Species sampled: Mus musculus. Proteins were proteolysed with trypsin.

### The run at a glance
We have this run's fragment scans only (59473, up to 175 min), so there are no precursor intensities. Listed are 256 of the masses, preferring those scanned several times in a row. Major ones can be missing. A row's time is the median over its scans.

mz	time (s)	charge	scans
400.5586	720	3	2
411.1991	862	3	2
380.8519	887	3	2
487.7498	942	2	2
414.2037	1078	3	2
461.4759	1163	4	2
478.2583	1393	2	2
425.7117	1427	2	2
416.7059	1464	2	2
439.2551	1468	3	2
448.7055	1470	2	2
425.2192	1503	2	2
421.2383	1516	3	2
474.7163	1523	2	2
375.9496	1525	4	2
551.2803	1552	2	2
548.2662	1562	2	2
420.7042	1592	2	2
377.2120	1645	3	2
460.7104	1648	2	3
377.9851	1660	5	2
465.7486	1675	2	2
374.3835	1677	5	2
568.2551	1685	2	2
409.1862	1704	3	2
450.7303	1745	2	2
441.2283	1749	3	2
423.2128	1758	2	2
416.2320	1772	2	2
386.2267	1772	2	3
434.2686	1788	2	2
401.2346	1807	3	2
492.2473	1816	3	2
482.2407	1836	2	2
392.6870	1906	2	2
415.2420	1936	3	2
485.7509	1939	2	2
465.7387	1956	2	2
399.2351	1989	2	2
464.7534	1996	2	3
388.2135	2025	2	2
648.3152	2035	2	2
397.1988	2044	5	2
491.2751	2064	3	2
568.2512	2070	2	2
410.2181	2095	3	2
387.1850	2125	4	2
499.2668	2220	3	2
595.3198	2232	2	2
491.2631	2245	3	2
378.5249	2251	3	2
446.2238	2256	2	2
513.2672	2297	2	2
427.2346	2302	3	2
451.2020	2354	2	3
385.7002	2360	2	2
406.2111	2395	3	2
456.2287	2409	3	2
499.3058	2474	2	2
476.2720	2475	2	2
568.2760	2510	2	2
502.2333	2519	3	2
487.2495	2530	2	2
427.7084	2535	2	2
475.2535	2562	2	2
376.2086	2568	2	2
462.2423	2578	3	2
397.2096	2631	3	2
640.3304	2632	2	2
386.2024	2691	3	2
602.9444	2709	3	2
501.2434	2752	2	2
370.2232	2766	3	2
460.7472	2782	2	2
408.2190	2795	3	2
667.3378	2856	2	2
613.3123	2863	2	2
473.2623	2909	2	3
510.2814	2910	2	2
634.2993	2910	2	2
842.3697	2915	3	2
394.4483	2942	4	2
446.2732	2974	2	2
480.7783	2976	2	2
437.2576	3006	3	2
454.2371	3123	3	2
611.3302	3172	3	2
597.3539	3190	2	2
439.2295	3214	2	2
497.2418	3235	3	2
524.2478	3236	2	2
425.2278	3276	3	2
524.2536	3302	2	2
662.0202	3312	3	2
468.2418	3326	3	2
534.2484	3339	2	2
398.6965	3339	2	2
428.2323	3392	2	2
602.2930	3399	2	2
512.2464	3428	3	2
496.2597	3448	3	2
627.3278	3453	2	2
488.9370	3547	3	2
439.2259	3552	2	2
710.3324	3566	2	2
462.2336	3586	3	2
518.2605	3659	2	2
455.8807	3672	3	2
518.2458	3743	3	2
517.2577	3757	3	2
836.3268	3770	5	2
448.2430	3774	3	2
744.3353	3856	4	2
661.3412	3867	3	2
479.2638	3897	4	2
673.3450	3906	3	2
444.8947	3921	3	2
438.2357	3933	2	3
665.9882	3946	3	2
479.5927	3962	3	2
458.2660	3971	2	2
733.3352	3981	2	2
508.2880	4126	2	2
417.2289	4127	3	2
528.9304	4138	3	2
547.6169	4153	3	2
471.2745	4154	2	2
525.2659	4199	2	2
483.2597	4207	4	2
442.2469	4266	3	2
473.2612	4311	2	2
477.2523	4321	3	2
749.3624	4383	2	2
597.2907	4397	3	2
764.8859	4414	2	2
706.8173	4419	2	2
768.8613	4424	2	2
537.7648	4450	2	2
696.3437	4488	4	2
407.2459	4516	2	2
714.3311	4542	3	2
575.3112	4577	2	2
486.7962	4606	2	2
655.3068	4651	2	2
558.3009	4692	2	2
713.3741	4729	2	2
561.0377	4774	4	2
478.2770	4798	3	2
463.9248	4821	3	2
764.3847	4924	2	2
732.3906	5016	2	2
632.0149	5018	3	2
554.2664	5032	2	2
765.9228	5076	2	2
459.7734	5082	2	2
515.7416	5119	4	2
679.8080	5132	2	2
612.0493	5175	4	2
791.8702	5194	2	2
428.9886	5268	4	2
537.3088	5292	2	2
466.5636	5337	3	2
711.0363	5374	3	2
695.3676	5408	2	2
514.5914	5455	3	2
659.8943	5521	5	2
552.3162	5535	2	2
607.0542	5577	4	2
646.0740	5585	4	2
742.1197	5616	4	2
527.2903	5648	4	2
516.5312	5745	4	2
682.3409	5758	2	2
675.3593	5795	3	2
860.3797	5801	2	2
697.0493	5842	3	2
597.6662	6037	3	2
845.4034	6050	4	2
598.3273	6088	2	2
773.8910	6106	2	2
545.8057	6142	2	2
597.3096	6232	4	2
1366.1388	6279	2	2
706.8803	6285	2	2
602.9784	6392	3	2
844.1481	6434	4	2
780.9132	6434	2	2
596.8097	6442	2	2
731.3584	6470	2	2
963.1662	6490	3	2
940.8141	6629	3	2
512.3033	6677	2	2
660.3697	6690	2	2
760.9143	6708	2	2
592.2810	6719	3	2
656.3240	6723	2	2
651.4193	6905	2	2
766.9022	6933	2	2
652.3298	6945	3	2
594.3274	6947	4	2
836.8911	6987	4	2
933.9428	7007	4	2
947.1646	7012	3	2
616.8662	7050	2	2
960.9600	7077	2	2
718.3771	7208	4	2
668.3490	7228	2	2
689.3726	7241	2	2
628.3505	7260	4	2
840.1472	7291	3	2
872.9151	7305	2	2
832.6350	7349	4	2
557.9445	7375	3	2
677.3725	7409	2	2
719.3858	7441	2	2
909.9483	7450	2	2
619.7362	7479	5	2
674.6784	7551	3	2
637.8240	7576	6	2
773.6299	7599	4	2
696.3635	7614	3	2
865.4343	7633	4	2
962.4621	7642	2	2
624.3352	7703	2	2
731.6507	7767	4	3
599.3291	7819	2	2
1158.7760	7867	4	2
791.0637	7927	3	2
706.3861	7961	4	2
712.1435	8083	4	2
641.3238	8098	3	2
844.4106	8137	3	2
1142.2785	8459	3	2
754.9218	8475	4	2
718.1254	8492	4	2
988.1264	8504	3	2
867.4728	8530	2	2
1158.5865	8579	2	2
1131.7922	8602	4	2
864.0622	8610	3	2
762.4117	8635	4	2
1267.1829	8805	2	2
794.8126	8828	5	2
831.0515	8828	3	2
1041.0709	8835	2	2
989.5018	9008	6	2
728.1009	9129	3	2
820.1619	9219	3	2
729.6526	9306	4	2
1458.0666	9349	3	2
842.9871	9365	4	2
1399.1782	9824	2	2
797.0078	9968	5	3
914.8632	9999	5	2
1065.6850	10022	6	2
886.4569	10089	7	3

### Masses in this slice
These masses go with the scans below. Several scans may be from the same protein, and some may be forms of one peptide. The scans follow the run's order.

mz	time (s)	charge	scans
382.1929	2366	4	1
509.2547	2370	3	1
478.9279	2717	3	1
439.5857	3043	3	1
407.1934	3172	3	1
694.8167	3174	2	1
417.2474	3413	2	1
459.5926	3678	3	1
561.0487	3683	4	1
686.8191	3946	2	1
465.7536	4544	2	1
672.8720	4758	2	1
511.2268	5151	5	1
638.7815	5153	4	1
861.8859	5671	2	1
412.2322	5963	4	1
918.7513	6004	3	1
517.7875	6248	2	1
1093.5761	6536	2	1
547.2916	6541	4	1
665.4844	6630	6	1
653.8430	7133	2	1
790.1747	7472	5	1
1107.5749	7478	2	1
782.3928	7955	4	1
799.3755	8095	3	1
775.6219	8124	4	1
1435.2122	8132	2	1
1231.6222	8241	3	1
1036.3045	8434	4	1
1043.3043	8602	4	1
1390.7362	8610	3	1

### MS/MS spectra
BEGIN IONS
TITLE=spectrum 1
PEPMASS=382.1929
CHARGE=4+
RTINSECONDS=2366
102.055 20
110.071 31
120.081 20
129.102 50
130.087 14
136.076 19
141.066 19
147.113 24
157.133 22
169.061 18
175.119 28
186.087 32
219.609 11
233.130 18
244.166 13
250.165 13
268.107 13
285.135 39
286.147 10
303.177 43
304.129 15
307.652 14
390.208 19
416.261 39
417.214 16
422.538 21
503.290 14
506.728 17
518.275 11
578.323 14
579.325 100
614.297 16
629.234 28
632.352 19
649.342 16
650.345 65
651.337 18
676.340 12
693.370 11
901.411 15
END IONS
Leading candidate: LFHVQGTESHNTR (90%)
From: Villin-like protein (Vill, Q91YD6)
Identified fragments: Imm-E (102.06), Imm-H (110.07), Imm-F (120.08), y1 (175.12), y5^2 (307.65), y3 (390.21), y11^3 (422.54), y9-NH3^2 (506.73), y5 (614.30), y8 (901.41)

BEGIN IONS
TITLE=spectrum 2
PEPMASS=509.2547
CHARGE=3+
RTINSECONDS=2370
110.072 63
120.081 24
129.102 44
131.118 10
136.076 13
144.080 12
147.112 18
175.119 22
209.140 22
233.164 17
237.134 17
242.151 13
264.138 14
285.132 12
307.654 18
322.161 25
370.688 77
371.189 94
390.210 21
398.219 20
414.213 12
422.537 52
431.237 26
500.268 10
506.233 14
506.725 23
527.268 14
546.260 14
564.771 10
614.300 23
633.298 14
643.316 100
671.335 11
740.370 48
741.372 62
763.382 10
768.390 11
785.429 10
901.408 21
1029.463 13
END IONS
Same neutral mass as scan 1, at another charge and at about the same time. The peaks in common include that scan's y1, y3, y5, y5^2, y8 and y11^3.
Leading candidate: LFHVQGTESHNTR (99%)
From: Villin-like protein (Vill, Q91YD6)
Identified fragments: Imm-H (110.07), Imm-F (120.08), y1 (175.12), a2 (233.16), y4^2 (264.14), y5^2 (307.65), y3 (390.21), b3 (398.22), y11^3 (422.54), y9-H2O^2 (506.23), y9-NH3^2 (506.73), y4 (527.27), y10^2 (564.77), y5 (614.30), y11^2 (633.30), parent^2 (763.38), y8 (901.41), y9 (1029.46)

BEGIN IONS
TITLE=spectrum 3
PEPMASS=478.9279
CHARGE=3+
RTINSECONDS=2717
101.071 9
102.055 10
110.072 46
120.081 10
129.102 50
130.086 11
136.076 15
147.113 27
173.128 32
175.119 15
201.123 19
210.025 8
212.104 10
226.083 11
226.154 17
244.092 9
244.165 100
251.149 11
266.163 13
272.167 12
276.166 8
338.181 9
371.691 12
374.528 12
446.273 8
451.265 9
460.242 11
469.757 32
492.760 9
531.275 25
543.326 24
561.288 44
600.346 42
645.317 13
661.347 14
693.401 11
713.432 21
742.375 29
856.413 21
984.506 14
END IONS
Leading candidate: none found

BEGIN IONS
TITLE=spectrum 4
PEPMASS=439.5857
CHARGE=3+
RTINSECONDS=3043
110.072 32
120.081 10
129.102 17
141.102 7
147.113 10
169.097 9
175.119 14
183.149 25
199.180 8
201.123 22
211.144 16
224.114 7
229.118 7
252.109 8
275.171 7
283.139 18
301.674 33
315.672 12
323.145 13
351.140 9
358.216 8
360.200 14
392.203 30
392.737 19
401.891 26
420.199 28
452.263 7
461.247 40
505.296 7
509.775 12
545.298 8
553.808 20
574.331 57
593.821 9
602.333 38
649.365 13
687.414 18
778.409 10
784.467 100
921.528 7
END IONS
Leading candidate: LPANHPLLTGQR (99%)
From: V-type proton ATPase catalytic subunit A (Atp6v1a, P50516)
Identified fragments: Imm-H (110.07), int PA-CO (141.10), int PA (169.10), y1 (175.12), a2 (183.15), b2 (211.14), int NH-CO (224.11), int NH (252.11), int PAN (283.14), b6^2 (315.67), int ANH (323.15), y3 (360.20), y7^2 (392.74), y11^3 (401.89), int PANH (420.20), y8-H2O^2 (452.26), y4 (461.25), y9-NH3^2 (509.78), y10-NH3^2 (545.30), y10^2 (553.81), y5 (574.33), y11-NH3^2 (593.82), y11^2 (602.33), y6 (687.41), y7 (784.47), y8 (921.53)

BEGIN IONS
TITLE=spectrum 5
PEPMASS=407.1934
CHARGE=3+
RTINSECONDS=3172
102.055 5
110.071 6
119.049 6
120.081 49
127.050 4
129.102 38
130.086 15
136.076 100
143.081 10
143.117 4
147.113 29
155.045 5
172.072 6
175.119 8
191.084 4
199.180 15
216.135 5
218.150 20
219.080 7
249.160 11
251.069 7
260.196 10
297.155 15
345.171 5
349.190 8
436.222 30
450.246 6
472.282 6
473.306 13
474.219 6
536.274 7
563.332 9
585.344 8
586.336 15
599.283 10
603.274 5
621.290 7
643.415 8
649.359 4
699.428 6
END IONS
Leading candidate: SKEEFYSMAK (99%)
From: Villin-like protein (Vill, Q91YD6)
Identified fragments: Imm-E (102.06), Imm-F (120.08), y1-H2O (129.10), y1-NH3 (130.09), Imm-Y (136.08), y1 (147.11), int SM-CO (191.08), b2 (216.14), y2 (218.15), int SM (219.08), y3 (349.19), y4 (436.22), b4 (474.22), y5 (599.28), b5-H2O (603.27), b5 (621.29)

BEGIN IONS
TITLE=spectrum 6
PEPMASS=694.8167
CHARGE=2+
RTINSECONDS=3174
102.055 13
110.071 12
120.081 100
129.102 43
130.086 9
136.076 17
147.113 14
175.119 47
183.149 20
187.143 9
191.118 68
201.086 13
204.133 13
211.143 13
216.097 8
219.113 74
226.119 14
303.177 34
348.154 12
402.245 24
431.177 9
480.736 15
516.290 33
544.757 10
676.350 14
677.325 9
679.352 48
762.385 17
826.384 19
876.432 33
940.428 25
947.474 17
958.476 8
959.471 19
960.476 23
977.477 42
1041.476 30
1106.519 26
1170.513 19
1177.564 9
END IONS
Leading candidate: FAETNM[Oxidation]YNVQR (99%)
From: Villin-like protein (Vill, Q91YD6)
Identified fragments: Imm-E (102.06), Imm-F (120.08), Imm-Y (136.08), y1 (175.12), a2 (191.12), int AE (201.09), int TN (216.10), b2 (219.11), y2 (303.18), b3 (348.15), y3 (402.25), y4 (516.29), y5 (679.35), y6-CH4SO (762.39), y6 (826.38), y7-CH4SO (876.43), y7 (940.43), y8-CH4SO (977.48), y8 (1041.48), y9-CH4SO (1106.52), y9 (1170.51), y10-CH4SO (1177.56)

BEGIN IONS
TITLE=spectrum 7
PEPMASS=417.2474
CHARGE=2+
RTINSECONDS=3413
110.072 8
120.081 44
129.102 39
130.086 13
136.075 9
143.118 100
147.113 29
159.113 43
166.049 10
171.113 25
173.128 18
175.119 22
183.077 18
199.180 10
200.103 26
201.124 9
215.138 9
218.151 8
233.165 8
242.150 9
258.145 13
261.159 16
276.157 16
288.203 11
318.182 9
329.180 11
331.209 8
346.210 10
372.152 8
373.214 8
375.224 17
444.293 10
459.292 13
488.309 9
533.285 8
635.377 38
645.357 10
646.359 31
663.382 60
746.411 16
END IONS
Leading candidate: AVGFIQAK (99%)
From: Villin-like protein (Vill, Q91YD6)
Identified fragments: Imm-F (120.08), y1-H2O (129.10), y1-NH3 (130.09), a2 (143.12), y1 (147.11), b2 (171.11), int QA (200.10), y2-NH3 (201.12), y2 (218.15), int FI-CO (233.17), int IQ (242.15), int FI (261.16), int GFI (318.18), y3-NH3 (329.18), y3 (346.21), y7-NH3^2 (373.21), y4 (459.29), y6-NH3 (646.36), y6 (663.38)

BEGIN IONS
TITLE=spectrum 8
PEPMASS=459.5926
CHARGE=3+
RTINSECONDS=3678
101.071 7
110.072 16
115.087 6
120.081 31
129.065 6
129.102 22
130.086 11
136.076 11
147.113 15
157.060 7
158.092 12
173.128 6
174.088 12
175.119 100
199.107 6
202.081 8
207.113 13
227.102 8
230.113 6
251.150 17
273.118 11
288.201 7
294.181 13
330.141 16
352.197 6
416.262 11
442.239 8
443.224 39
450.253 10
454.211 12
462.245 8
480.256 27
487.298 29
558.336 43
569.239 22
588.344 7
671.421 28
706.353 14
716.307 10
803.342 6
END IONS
Leading candidate: LHTQPELAAQLR (99%)
From: Villin-like protein (Vill, Q91YD6)
Identified fragments: Imm-Q (101.07), Imm-H (110.07), y1-NH3 (158.09), y1 (175.12), int PE-CO (199.11), int PE (227.10), int TQ (230.11), b2 (251.15), y2 (288.20), b3 (352.20), y3 (416.26), b4-H2O (462.25), b4 (480.26), y4 (487.30), y5 (558.34), y6 (671.42), b6 (706.35)
Likely interfering peptide: NSFDC[Carbamidomethyl]FK (2+), giving y1 (147.11), b2 (202.08), y2 (294.18), y3 (454.21), y4 (569.24), y5 (716.31), y6 (803.34)

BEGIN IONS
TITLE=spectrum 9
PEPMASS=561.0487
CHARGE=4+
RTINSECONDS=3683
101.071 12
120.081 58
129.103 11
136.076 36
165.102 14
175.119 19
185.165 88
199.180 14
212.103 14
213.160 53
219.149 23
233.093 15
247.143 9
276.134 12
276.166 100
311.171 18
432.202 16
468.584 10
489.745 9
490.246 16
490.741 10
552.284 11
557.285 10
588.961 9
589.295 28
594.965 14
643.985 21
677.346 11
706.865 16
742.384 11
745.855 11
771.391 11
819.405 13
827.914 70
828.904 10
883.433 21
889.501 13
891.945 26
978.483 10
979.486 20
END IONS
Leading candidate: LVVFQGNAGNKGERPPVSDTR (99%)
From: Villin-like protein (Vill, Q91YD6)
Identified fragments: Imm-Q (101.07), Imm-F (120.08), y1 (175.12), a2 (185.17), b2 (213.16), int VF-CO (219.15), int VF (247.14), int FQ (276.13), y2 (276.17), y16^3 (552.28), y10^2 (557.29), y17^3 (594.97), y18^3 (643.99), y13^2 (706.87), y14^2 (742.38), y7 (771.39), y16-NH3^2 (819.41), y16^2 (827.91), y17-NH3^2 (883.43), y17^2 (891.95)

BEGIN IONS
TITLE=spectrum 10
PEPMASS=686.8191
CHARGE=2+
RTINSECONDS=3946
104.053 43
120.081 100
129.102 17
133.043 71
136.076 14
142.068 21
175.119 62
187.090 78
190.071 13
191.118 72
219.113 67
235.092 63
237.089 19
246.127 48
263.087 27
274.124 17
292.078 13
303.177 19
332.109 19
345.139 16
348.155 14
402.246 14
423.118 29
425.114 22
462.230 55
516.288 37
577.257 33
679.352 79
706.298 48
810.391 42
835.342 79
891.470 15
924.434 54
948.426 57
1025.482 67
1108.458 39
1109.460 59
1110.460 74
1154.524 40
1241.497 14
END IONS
Against scan 6, this peptide measures about 16.00 Da lighter. Shared peaks include scan 6's b2, b3, y1, y2, y3, y4 and y5. Moved by the same mass: scan 6's y6 to 810.39, y7 to 924.43, y8 to 1025.48, y9 to 1154.52.
Leading candidate: FAETNMYNVQR (99%)
From: Villin-like protein (Vill, Q91YD6)
Identified fragments: Imm-M (104.05), Imm-F (120.08), Imm-Y (136.08), y1 (175.12), a2 (191.12), b2 (219.11), y2 (303.18), int ETN (345.14), b3 (348.16), y3 (402.25), y4 (516.29), y5 (679.35), y6 (810.39), y7 (924.43), y8 (1025.48), y9 (1154.52)
Likely interfering peptide: MMC[Carbamidomethyl]LEEDASER (2+), giving b2 (263.09), b3 (423.12), y4 (462.23), y5 (577.26), y6 (706.30), y7 (835.34), y8 (948.43), y9 (1108.46)

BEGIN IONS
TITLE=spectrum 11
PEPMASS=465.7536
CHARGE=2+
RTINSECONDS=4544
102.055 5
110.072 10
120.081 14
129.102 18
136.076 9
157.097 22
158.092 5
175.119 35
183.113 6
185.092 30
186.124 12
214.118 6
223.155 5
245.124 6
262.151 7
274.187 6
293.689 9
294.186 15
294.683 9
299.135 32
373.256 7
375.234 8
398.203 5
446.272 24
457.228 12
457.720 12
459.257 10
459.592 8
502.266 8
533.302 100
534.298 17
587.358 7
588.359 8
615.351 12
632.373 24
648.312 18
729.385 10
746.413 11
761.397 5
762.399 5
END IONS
Leading candidate: [Formyl]-GVNVSALSR (90%)
From: V-type proton ATPase catalytic subunit A (Atp6v1a, P50516)
Identified fragments: a2 (157.10), y1-NH3 (158.09), y1 (175.12), b2 (185.09), int VN-CO (186.12), int VN (214.12), y2-NH3 (245.12), y2 (262.15), b3 (299.14), y3 (375.23), b4 (398.20), y4 (446.27), y5 (533.30), y6-NH3 (615.35), y6 (632.37), y7-NH3 (729.39), y7 (746.41)

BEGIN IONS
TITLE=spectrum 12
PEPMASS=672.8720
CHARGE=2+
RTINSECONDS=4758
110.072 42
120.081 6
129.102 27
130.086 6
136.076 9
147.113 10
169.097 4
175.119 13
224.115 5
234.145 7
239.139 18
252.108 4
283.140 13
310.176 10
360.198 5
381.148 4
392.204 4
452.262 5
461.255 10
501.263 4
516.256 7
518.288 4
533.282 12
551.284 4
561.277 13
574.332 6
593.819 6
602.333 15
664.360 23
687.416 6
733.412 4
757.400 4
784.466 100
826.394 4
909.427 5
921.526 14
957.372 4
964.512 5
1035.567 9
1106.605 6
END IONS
Relative to scan 4, this peptide measures about 27.99 Da heavier. Shared peaks include that scan's y1, y3, y5, y6, y7, y8 and y11^2. Moved by the same mass: scan 4's b2 to 239.14.
Leading candidate: [Formyl]-LPANHPLLTGQR (90%)
From: V-type proton ATPase catalytic subunit A (Atp6v1a, P50516)
Identified fragments: Imm-H (110.07), int PA (169.10), y1 (175.12), int NH-CO (224.12), b2 (239.14), int NH (252.11), int PAN (283.14), b3 (310.18), y3 (360.20), y8-H2O^2 (452.26), y9^2 (518.29), a5 (533.28), b5 (561.28), y5 (574.33), y11-NH3^2 (593.82), y11^2 (602.33), parent-NH3^2 (664.36), y6 (687.42), y7 (784.47), y8 (921.53), y9 (1035.57), y10 (1106.61)

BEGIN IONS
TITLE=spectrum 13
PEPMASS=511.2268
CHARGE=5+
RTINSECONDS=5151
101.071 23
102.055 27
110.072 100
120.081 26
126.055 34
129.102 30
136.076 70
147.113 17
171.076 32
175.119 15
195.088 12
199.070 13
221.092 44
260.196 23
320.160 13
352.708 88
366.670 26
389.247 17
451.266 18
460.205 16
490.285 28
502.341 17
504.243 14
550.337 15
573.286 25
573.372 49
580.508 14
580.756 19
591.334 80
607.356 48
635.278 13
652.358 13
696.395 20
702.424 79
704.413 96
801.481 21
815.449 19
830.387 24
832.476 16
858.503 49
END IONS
Leading candidate: ESQGHESDC[Carbamidomethyl]FHSYFHPGVIYR (90%)
From: Villin-like protein (Vill, Q91YD6)
Identified fragments: Imm-Q (101.07), a1 (102.06), Imm-H (110.07), Imm-F (120.08), Imm-Y (136.08), y1 (175.12), b2-H2O (199.07), y6^2 (352.71), y3 (451.27), y4 (550.34), y5 (607.36), y6 (704.41)
Likely interfering peptide: TKDDLEQLTTEIK (3+), giving y1 (147.11), y2 (260.20), b4 (460.21), y4 (490.29), b5 (573.29), y5 (591.33), b7 (830.39), y7 (832.48)

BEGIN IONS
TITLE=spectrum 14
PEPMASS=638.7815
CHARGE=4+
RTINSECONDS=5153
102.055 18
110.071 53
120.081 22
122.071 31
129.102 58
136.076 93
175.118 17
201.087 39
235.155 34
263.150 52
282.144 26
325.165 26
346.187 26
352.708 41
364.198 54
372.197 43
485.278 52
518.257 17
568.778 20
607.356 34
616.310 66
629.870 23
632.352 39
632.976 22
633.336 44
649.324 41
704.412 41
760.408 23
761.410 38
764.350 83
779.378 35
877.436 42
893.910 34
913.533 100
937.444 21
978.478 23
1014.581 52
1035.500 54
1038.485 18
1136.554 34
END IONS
The same neutral mass as scan 13, at another charge and at about the same time. Recurring here: scan 13's y1, y5, y6 and y6^2.
Leading candidate: ESQGHESDC[Carbamidomethyl]FHSYFHPGVIYR (60%)
From: Villin-like protein (Vill, Q91YD6), if the peptide is right
Identified fragments: a1 (102.06), Imm-H (110.07), Imm-F (120.08), Imm-Y (136.08), y1 (175.12), y6^2 (352.71), y5 (607.36), y6 (704.41)

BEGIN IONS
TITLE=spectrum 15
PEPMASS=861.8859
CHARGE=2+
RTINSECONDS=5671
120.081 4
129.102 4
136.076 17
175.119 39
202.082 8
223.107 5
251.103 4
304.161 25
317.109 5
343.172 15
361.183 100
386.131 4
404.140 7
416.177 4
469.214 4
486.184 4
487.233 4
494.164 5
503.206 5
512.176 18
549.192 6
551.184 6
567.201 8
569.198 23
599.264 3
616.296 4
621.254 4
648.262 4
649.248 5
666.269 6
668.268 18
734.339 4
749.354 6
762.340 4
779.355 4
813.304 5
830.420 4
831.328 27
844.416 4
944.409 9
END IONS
Leading candidate: YSNSDVIIYVGC[Trioxidation]GER (85%)
From: V-type proton ATPase catalytic subunit A (Atp6v1a, P50516)
Identified fragments: Imm-Y (136.08), y1 (175.12), int SN (202.08), a2 (223.11), b2 (251.10), y2 (304.16), int NSD (317.11), y3-H2O (343.17), y3 (361.18), int SNSD (404.14), int NSDV (416.18), y4-H2O (494.16), y4 (512.18), b5-H2O (549.19), y5-H2O (551.18), b5 (567.20), y5 (569.20), b6-H2O (648.26), b6-NH3 (649.25), b6 (666.27), y6 (668.27), b7 (779.36), y7 (831.33), y8 (944.41)

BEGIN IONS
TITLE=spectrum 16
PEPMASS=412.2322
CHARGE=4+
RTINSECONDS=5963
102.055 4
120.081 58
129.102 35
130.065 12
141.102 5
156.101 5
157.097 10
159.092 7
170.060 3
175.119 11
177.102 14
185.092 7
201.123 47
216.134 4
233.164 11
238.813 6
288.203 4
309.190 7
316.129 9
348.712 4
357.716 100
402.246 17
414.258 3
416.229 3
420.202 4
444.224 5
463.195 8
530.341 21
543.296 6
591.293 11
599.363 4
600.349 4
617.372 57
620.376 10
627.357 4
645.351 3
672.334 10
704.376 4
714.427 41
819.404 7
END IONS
Leading candidate: DIKWEFIPSKNLR (99%)
From: V-type proton ATPase catalytic subunit A (Atp6v1a, P50516)
Identified fragments: Imm-E (102.06), Imm-F (120.08), int PS-CO (157.10), Imm-W (159.09), y1 (175.12), int PS (185.09), a2 (201.12), int SK (216.13), y6^3 (238.81), y2 (288.20), y5^2 (309.19), int WE (316.13), y6-H2O^2 (348.71), y6^2 (357.72), y3 (402.25), y7^2 (414.26), int KWE (444.22), int WEF (463.20), y4 (530.34), b4 (543.30), int KWEF (591.29), y5-H2O (599.36), y5-NH3 (600.35), y5 (617.37), y10^2 (645.35), b5 (672.33), y6 (714.43), b6 (819.40)

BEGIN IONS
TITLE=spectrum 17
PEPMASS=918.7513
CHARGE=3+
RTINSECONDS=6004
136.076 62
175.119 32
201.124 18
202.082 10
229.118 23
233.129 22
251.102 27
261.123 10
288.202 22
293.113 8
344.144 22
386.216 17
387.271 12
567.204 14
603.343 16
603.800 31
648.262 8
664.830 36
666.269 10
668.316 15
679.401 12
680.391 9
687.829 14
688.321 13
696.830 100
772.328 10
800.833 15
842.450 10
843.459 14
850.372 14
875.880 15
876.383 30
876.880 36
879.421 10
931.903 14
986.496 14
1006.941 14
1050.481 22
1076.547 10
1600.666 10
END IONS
Relative to scan 15, the neutral mass is about 1031.47 Da heavier. Shared peaks include that scan's b2, b5, b6 and y1. Moved by the same mass: scan 15's y5 to 1600.67 (y14 here).
Leading candidate: YSNSDVIIYVGC[Trioxidation]GERGNEM[Oxidation]SEVLR (90%)
From: V-type proton ATPase catalytic subunit A (Atp6v1a, P50516)
Identified fragments: Imm-Y (136.08), y1 (175.12), int EV-CO (201.12), int SN (202.08), int EV (229.12), b2 (251.10), y2 (288.20), y3 (387.27), b5 (567.20), y5 (603.34), y10^2 (603.80), b6-H2O (648.26), y12-CH4SO^2 (664.83), b6 (666.27), y11^2 (668.32), y12-H2O^2 (687.83), y12-NH3^2 (688.32), y12^2 (696.83), y13^2 (772.33), y14^2 (800.83), y15^2 (850.37), y7 (879.42), y16^2 (931.90), y9 (1050.48), y14 (1600.67)

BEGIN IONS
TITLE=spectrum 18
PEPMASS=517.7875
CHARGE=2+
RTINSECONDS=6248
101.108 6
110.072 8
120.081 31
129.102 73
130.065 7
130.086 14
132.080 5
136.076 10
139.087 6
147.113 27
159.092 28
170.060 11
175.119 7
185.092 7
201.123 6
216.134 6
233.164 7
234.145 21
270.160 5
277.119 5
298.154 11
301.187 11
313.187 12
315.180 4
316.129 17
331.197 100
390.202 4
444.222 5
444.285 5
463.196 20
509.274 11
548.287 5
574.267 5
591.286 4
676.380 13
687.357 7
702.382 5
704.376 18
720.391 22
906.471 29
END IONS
Leading candidate: KWEFIPSK (99%)
From: V-type proton ATPase catalytic subunit A (Atp6v1a, P50516)
Identified fragments: a1 (101.11), Imm-F (120.08), y1-H2O (129.10), y1-NH3 (130.09), y1 (147.11), Imm-W (159.09), int PS (185.09), y2-H2O (216.13), y2 (234.15), int EF (277.12), b2-NH3 (298.15), y3-H2O (313.19), b2 (315.18), int WE (316.13), y3 (331.20), int EFI (390.20), b3 (444.22), y4 (444.29), int WEF (463.20), parent-NH3^2 (509.27), b4-NH3 (574.27), b4 (591.29), a5 (676.38), b5-NH3 (687.36), y6-H2O (702.38), b5 (704.38), y6 (720.39), y7 (906.47)

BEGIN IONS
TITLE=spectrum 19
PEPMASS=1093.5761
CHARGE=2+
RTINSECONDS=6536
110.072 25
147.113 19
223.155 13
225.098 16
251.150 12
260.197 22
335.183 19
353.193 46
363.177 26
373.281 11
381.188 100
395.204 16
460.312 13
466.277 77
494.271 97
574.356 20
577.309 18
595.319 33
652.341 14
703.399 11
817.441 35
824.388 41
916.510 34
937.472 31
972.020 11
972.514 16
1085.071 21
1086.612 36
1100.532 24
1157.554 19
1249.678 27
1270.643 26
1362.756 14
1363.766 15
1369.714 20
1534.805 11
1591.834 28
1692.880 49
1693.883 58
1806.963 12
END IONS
Leading candidate: VGSHITGGDIYGIVNENSLIK (99%)
From: V-type proton ATPase catalytic subunit A (Atp6v1a, P50516)
Identified fragments: Imm-H (110.07), y1 (147.11), int HI-CO (223.16), int SH (225.10), int HI (251.15), y2 (260.20), a4 (353.19), b4-H2O (363.18), y3 (373.28), b4 (381.19), int GSHI (395.20), y4 (460.31), a5 (466.28), b5 (494.27), y5 (574.36), b6-H2O (577.31), b6 (595.32), b7 (652.34), y6 (703.40), y7 (817.44), b9 (824.39), y8 (916.51), b10 (937.47), y18^2 (972.02), y18^2+i (972.51), parent-NH3^2 (1085.07), y10 (1086.61), b11 (1100.53), b12 (1157.55), y11 (1249.68), b13 (1270.64), y12 (1362.76), y12+i (1363.77), b14 (1369.71), y14 (1534.81), y15 (1591.83), y16 (1692.88), y16+i (1693.88)

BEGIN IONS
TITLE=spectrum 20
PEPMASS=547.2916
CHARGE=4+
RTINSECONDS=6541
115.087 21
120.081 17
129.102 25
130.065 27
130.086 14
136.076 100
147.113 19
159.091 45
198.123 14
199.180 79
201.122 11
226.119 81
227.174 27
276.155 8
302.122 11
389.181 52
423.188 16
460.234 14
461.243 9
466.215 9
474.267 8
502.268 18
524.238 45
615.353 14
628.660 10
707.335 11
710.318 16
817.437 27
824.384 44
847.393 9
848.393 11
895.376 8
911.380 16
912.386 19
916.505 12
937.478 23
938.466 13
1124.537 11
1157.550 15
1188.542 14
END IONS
The same neutral mass as scan 19, at another charge and at about the same time. Recurring here: scan 19's b9, b10, b12, y1, y7 and y8.
Leading candidate: VGSHITGGDIYGIVNENSLIK (90%)
From: V-type proton ATPase catalytic subunit A (Atp6v1a, P50516)
Identified fragments: a2 (129.10), y1-NH3 (130.09), Imm-Y (136.08), y1 (147.11), b3-H2O (226.12), b10-H2O^2 (460.23), y7 (817.44), b9 (824.38), y8 (916.51), b10 (937.48), b12 (1157.55)

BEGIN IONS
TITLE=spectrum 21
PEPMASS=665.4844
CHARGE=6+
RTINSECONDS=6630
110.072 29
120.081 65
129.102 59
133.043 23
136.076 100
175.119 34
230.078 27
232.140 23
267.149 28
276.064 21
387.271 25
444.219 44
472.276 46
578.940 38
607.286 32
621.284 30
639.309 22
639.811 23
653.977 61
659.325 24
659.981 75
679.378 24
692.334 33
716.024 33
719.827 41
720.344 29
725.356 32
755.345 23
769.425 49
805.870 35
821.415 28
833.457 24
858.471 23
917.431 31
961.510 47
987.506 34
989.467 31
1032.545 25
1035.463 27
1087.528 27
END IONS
Leading candidate: no peptide assigned

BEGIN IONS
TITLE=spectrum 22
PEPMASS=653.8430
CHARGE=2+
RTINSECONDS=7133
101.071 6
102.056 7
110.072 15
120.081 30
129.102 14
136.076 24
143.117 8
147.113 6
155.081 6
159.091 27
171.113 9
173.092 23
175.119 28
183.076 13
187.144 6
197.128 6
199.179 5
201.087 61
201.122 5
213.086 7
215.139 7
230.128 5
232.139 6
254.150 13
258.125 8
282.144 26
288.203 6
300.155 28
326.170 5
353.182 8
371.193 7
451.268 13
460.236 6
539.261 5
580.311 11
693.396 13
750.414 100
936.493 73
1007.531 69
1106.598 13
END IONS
Leading candidate: EAVAWGLEYLR (99%)
From: Villin-like protein (Vill, Q91YD6)
Identified fragments: a1 (102.06), Imm-Y (136.08), int AV-CO (143.12), Imm-W (159.09), int AV (171.11), a2 (173.09), y1 (175.12), b2-H2O (183.08), b2 (201.09), int AW-CO (230.13), int AW (258.13), b3-H2O (282.14), y2 (288.20), b3 (300.16), b4-H2O (353.18), b4 (371.19), y3 (451.27), y7-NH3^2 (460.24), b5-H2O (539.26), y4 (580.31), y5 (693.40), y6 (750.41), y7 (936.49), y8 (1007.53), y9 (1106.60)

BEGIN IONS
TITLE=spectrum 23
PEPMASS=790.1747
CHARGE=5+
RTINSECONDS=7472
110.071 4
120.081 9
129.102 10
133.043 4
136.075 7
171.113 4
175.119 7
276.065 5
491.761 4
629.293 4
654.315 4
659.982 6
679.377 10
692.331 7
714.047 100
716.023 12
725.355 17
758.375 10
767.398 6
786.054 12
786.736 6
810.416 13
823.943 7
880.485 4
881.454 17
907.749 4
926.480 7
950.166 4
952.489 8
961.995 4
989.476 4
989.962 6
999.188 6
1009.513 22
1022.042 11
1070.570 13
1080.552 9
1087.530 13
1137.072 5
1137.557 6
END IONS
Leading candidate: IRDEDKESTFGYVHGVSGPVVTAC[Carbamidomethyl]DM[Oxidation]AGAAMYELVR (90%)
From: V-type proton ATPase catalytic subunit A (Atp6v1a, P50516)
Identified fragments: Imm-H (110.07), Imm-F (120.08), Imm-C(cam) (133.04), Imm-Y (136.08), y1 (175.12), int C[Carbamidomethyl]D (276.07), b5 (629.29), b18^3 (659.98), y5 (679.38), b19^3 (692.33), b20^3 (725.36), b21^3 (758.38), y6 (810.42), y7 (881.45), y8 (952.49), b18^2 (989.48), y9 (1009.51), y10 (1080.55), b20^2 (1087.53), b21^2 (1137.07)

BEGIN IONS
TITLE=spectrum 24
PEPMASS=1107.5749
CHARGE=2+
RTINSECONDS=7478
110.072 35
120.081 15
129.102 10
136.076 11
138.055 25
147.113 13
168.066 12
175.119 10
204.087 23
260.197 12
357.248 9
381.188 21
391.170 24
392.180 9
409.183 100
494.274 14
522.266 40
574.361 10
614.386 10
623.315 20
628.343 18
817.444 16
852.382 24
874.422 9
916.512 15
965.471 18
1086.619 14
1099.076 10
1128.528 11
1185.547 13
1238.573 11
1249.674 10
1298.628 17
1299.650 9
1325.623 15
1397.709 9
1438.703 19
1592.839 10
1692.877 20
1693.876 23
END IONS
Against scan 19, this peptide measures about 28.00 Da heavier. Recurring here: scan 19's y1, y2, y5, y7, y8, y10, y11 and y16. Moved by the same mass: scan 19's b4 to 409.18, b5 to 522.27, b6 to 623.32, b9 to 852.38, b10 to 965.47.
Leading candidate: [Formyl]-VGSHITGGDIYGIVNENSLIK (75%); else VGS[Formyl]HITGGDIYGIVNENSLIK (5%)
The doubt is over which residue is modified.
From: V-type proton ATPase catalytic subunit A (Atp6v1a, P50516), if the peptide is right
Identified fragments (top candidate): Imm-H (110.07), y1-H2O (129.10), Imm-Y (136.08), y1 (147.11), y2 (260.20), a4 (381.19), b4-H2O (391.17), int DIY (392.18), b4 (409.18), a5 (494.27), b5 (522.27), y5 (574.36), b6 (623.32), y7 (817.44), b9 (852.38), y8 (916.51), b10 (965.47), y10 (1086.62), parent-NH3^2 (1099.08), b11 (1128.53), b12 (1185.55), y11 (1249.67), b13 (1298.63), b14 (1397.71), y16 (1692.88), y16+i (1693.88)

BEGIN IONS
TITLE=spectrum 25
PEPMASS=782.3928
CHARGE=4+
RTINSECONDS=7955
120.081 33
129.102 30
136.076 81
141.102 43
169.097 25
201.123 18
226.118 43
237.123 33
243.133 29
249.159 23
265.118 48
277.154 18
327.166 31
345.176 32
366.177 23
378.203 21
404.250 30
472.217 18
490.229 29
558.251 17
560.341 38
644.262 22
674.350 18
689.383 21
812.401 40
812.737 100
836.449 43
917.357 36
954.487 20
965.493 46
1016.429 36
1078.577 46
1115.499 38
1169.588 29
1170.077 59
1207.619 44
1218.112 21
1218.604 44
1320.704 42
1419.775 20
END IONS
Leading candidate: GSVTYIAPPGNYDASDVVLELEFEGVKEK (90%)
From: V-type proton ATPase catalytic subunit A (Atp6v1a, P50516)
Identified fragments: Imm-F (120.08), y1-H2O (129.10), Imm-Y (136.08), int AP-CO (141.10), int AP (169.10), int VT (201.12), b3-H2O (226.12), int TY-CO (237.12), int LE (243.13), int YI-CO (249.16), int TY (265.12), int YI (277.15), b4-H2O (327.17), b4 (345.18), int PPGN (366.18), int TYI (378.20), y3 (404.25), b5-H2O (490.23), y5 (560.34), b7-H2O (674.35), y6 (689.38), y22^3 (812.40), y22^3+i (812.74), y7 (836.45), y8 (965.49), y9 (1078.58), y10 (1207.62), y22^2 (1218.11), y22^2+i (1218.60), y11 (1320.70), y12 (1419.78)

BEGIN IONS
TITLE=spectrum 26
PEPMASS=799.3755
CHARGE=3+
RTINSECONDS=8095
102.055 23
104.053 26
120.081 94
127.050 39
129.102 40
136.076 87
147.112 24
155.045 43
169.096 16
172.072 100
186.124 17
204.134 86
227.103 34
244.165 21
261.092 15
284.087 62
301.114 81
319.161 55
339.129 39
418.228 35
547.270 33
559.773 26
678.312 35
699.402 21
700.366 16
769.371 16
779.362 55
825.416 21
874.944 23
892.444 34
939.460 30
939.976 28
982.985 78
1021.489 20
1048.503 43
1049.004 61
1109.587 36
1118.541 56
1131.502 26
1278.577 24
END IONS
Leading candidate: GNEMSEVLRDFPELTMEVDGK (99%)
From: V-type proton ATPase catalytic subunit A (Atp6v1a, P50516)
Identified fragments: Imm-E (102.06), Imm-M (104.05), Imm-F (120.08), y1-H2O (129.10), y1 (147.11), b2-NH3 (155.05), b2 (172.07), y2-H2O (186.12), y2 (204.13), int PE (227.10), int EM (261.09), b3-NH3 (284.09), b3 (301.11), y3 (319.16), y4 (418.23), y5 (547.27), y10^2 (559.77), y6 (678.31), y7 (779.36), y14^2 (825.42), y15^2 (874.94), y8 (892.44), y16^2 (939.46), y17^2 (982.99), y9 (1021.49), y18^2 (1048.50), y18^2+i (1049.00), y10 (1118.54), b10 (1131.50), b11 (1278.58)

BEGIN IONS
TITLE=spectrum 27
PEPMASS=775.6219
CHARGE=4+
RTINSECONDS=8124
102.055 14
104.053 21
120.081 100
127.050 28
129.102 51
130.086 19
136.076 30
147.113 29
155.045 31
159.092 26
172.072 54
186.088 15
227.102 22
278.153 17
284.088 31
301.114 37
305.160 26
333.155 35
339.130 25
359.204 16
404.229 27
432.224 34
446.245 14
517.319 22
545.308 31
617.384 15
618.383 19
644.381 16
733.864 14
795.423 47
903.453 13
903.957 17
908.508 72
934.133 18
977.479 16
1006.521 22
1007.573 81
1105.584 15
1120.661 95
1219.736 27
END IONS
Against scan 26, the neutral mass is about 703.35 Da heavier. Recurring here: that scan's b2, b3 and y1.
Leading candidate: GNEM[Oxidation]SEVLRDFPELTMEVDGKVESIMK (90%)
From: V-type proton ATPase catalytic subunit A (Atp6v1a, P50516)
Identified fragments: Imm-E (102.06), Imm-M (104.05), Imm-F (120.08), y1-H2O (129.10), y1-NH3 (130.09), y1 (147.11), b2-NH3 (155.05), b2 (172.07), y2 (278.15), b3-NH3 (284.09), b3 (301.11), y8^2 (446.25), y13^2 (733.86), y16^2 (903.45), y16^2+i (903.96), y9 (1006.52), y10 (1105.58)

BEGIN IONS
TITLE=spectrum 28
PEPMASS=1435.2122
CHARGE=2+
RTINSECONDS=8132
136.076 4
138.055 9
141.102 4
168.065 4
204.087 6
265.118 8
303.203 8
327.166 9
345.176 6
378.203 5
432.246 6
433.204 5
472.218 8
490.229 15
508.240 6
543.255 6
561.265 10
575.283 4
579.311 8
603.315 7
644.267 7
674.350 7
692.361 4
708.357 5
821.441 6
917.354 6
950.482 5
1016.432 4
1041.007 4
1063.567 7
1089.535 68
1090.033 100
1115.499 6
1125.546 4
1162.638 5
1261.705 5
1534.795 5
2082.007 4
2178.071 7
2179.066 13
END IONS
Compared with scan 25, this peptide measures about 257.13 Da lighter. Shared peaks include scan 25's b4. Shifted by that mass: scan 25's y5 to 303.20 (y3 here), y6 to 432.25 (y4 here), y7 to 579.31 (y5 here), y8 to 708.36 (y6 here), y9 to 821.44 (y7 here).
Leading candidate: GSVTYIAPPGNYDASDVVLELEFEGVK (99%)
From: V-type proton ATPase catalytic subunit A (Atp6v1a, P50516)
Identified fragments: Imm-Y (136.08), int TY (265.12), y3 (303.20), b4-H2O (327.17), b4 (345.18), int TYI (378.20), y4 (432.25), b5-H2O (490.23), b5 (508.24), y5 (579.31), b6-H2O (603.32), int PPGNYD (644.27), b7-H2O (674.35), b7 (692.36), y6 (708.36), y7 (821.44), y8 (950.48), y19^2 (1041.01), y9 (1063.57), y20^2 (1089.54), y20^2+i (1090.03), y10 (1162.64), y11 (1261.71), y14 (1534.80), y20 (2178.07), y20+i (2179.07)

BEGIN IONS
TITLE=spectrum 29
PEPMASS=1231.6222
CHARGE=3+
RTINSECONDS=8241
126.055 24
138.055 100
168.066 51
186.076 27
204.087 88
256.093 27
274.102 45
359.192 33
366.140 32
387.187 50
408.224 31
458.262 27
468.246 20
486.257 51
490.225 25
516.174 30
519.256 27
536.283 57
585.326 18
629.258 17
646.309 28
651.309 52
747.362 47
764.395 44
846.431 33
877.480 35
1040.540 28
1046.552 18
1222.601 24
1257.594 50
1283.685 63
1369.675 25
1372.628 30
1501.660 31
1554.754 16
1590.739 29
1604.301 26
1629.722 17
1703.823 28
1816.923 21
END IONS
Leading candidate: GTDLVVQELATRPLTQDLLQEDGC[Carbamidomethyl]YLLDQGGFK (99%)
From: Villin-like protein (Vill, Q91YD6)
Identified fragments: b3-H2O (256.09), b3 (274.10), a4 (359.19), b4 (387.19), y4 (408.22), a5 (458.26), b5-H2O (468.25), b5 (486.26), y5-NH3 (519.26), y5 (536.28), b6 (585.33), y6 (651.31), y7-NH3 (747.36), y7 (764.40), y8 (877.48), y9 (1040.54), y11 (1257.59), b12 (1283.69), y24^2 (1369.68), y12 (1372.63), y13 (1501.66), y27^2 (1554.75), y28^2 (1604.30), y14 (1629.72)

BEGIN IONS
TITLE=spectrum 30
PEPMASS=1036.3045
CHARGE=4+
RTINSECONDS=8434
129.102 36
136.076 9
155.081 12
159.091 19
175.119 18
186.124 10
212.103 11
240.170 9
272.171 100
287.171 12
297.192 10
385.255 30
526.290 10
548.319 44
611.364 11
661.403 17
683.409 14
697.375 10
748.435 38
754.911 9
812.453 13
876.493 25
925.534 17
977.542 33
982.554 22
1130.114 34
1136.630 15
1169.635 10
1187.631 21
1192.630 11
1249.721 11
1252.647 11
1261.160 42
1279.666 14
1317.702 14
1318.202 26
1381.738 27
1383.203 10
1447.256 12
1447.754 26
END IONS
Leading candidate: TGKPLSVELGPGIMGAIFDGIQRPLSDISSQTQSIYIPR (99%)
From: V-type proton ATPase catalytic subunit A (Atp6v1a, P50516)
Identified fragments: Imm-Y (136.08), int GP (155.08), y1 (175.12), int GK (186.12), int GPG (212.10), y2 (272.17), b3 (287.17), y3 (385.26), int PLSVE (526.29), y4 (548.32), y5 (661.40), b7 (683.41), y6 (748.44), b16^2 (754.91), b8 (812.45), y7 (876.49), b9 (925.53), y8 (977.54), b10 (982.55), y20^2 (1130.11), b12 (1136.63), b23^2 (1169.64), y21^2 (1187.63), y10 (1192.63), b13 (1249.72), y22-NH3^2 (1252.65), y22^2 (1261.16), y11 (1279.67), y23^2 (1317.70), y23^2+i (1318.20), y25^2 (1381.74), y26^2 (1447.26), y26^2+i (1447.75)

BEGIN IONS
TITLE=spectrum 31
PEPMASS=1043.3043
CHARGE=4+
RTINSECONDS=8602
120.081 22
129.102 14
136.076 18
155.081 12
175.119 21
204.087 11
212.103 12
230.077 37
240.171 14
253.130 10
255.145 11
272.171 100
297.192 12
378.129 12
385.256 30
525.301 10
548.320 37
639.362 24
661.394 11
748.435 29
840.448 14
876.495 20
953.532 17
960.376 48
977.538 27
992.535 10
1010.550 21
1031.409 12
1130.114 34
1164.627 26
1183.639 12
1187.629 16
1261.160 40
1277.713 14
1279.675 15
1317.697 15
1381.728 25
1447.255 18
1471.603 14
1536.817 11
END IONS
Compared with scan 30, the neutral mass is about 28.00 Da heavier. Recurring here: scan 30's y8, y11, y20^2, y21^2, y22^2, y23^2, y25^2 and y26^2. Moved by the same mass: scan 30's b8 to 840.45, b9 to 953.53, b10 to 1010.55, b12 to 1164.63, b13 to 1277.71.
Leading candidate: [Formyl]-TGKPLSVELGPGIMGAIFDGIQRPLSDISSQTQSIYIPR (80%)
From: V-type proton ATPase catalytic subunit A (Atp6v1a, P50516), if the peptide is right
Identified fragments: Imm-F (120.08), Imm-Y (136.08), int GP (155.08), y1 (175.12), int GPG (212.10), y2-NH3 (255.15), y2 (272.17), y3 (385.26), b5 (525.30), y4 (548.32), b13^2 (639.36), y5 (661.39), y6 (748.44), b8 (840.45), y7 (876.50), b9 (953.53), y8 (977.54), b10-H2O (992.54), b10 (1010.55), y20^2 (1130.11), b12 (1164.63), b23^2 (1183.64), y21^2 (1187.63), y22^2 (1261.16), b13 (1277.71), y11 (1279.68), y23^2 (1317.70), y25^2 (1381.73), y26^2 (1447.26), b16 (1536.82)

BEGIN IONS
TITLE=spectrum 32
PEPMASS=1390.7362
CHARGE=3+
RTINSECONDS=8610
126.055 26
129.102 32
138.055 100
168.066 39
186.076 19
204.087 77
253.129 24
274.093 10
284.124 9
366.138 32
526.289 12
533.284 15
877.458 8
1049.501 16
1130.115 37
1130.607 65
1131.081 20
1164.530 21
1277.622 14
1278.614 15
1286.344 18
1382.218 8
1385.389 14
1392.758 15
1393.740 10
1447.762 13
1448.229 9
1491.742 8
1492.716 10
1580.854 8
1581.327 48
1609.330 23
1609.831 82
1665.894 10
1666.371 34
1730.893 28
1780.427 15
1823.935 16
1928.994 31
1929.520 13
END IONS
Leading candidate: [Formyl]-TGKPLSVELGPGIMGAIFDGIQRPLSDISSQTQSIYIPR (25%)
From: V-type proton ATPase catalytic subunit A (Atp6v1a, P50516), if the peptide is right
Identified fragments: y20^2 (1130.12), y20^2+i (1130.61), y12 (1392.76), b15-H2O (1447.76), y29^2 (1580.85), y31^2 (1665.89)

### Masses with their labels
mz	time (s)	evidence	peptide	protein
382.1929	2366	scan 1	LFHVQGTESHNTR	Vill
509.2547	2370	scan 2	LFHVQGTESHNTR	Vill
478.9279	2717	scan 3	no label	-
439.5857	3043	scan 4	LPANHPLLTGQR	Atp6v1a
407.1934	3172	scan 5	SKEEFYSMAK	Vill
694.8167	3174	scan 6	FAETNM[Oxidation]YNVQR	Vill
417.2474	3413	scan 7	AVGFIQAK	Vill
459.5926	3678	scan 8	LHTQPELAAQLR	Vill
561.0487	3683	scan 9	LVVFQGNAGNKGERPPVSDTR	Vill
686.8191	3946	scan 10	FAETNMYNVQR	Vill
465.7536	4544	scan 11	[Formyl]-GVNVSALSR	Atp6v1a
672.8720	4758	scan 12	[Formyl]-LPANHPLLTGQR	Atp6v1a
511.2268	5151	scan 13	ESQGHESDC[Carbamidomethyl]FHSYFHPGVIYR	Vill
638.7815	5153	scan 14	ESQGHESDC[Carbamidomethyl]FHSYFHPGVIYR (uncertain)	Vill, if the peptide is right
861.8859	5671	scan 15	YSNSDVIIYVGC[Trioxidation]GER	Atp6v1a
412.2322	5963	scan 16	DIKWEFIPSKNLR	Atp6v1a
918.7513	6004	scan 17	YSNSDVIIYVGC[Trioxidation]GERGNEM[Oxidation]SEVLR	Atp6v1a
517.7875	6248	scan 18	KWEFIPSK	Atp6v1a
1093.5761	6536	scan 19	VGSHITGGDIYGIVNENSLIK	Atp6v1a
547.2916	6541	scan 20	VGSHITGGDIYGIVNENSLIK	Atp6v1a
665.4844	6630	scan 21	no label	-
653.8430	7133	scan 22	EAVAWGLEYLR	Vill
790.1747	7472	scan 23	IRDEDKESTFGYVHGVSGPVVTAC[Carbamidomethyl]DM[Oxidation]AGAAMYELVR	Atp6v1a
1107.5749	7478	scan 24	[Formyl]-VGSHITGGDIYGIVNENSLIK (uncertain)	Atp6v1a, if the peptide is right
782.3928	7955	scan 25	GSVTYIAPPGNYDASDVVLELEFEGVKEK	Atp6v1a
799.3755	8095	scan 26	GNEMSEVLRDFPELTMEVDGK	Atp6v1a
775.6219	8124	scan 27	GNEM[Oxidation]SEVLRDFPELTMEVDGKVESIMK	Atp6v1a
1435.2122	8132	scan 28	GSVTYIAPPGNYDASDVVLELEFEGVK	Atp6v1a
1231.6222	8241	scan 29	GTDLVVQELATRPLTQDLLQEDGC[Carbamidomethyl]YLLDQGGFK	Vill
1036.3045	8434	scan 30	TGKPLSVELGPGIMGAIFDGIQRPLSDISSQTQSIYIPR	Atp6v1a
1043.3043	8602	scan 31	[Formyl]-TGKPLSVELGPGIMGAIFDGIQRPLSDISSQTQSIYIPR (uncertain)	Atp6v1a, if the peptide is right
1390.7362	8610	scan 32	[Formyl]-TGKPLSVELGPGIMGAIFDGIQRPLSDISSQTQSIYIPR (only a guess)	Atp6v1a, if the peptide is right

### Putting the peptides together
- Scans 1, 2, 5, 6, 7, 8, 9, 10, 13, 22 and 29: 9 peptides of Villin-like protein (Vill, Q91YD6). These scans cover residues 98-118, 128-138, 261-293, 314-321, 373-384, 489-522, 665-675 and 837-846 of its 859 residues. Scan 14 may belong here too.
- Scans 4, 11, 12, 15, 16, 17, 18, 19, 20, 23, 25, 26, 27, 28 and 30: 13 peptides of V-type proton ATPase catalytic subunit A (Atp6v1a, P50516). These scans cover residues 9-44, 82-163, 174-202, 221-232 and 266-307 of its 617 residues. Scans 24, 31 and 32 may belong here too.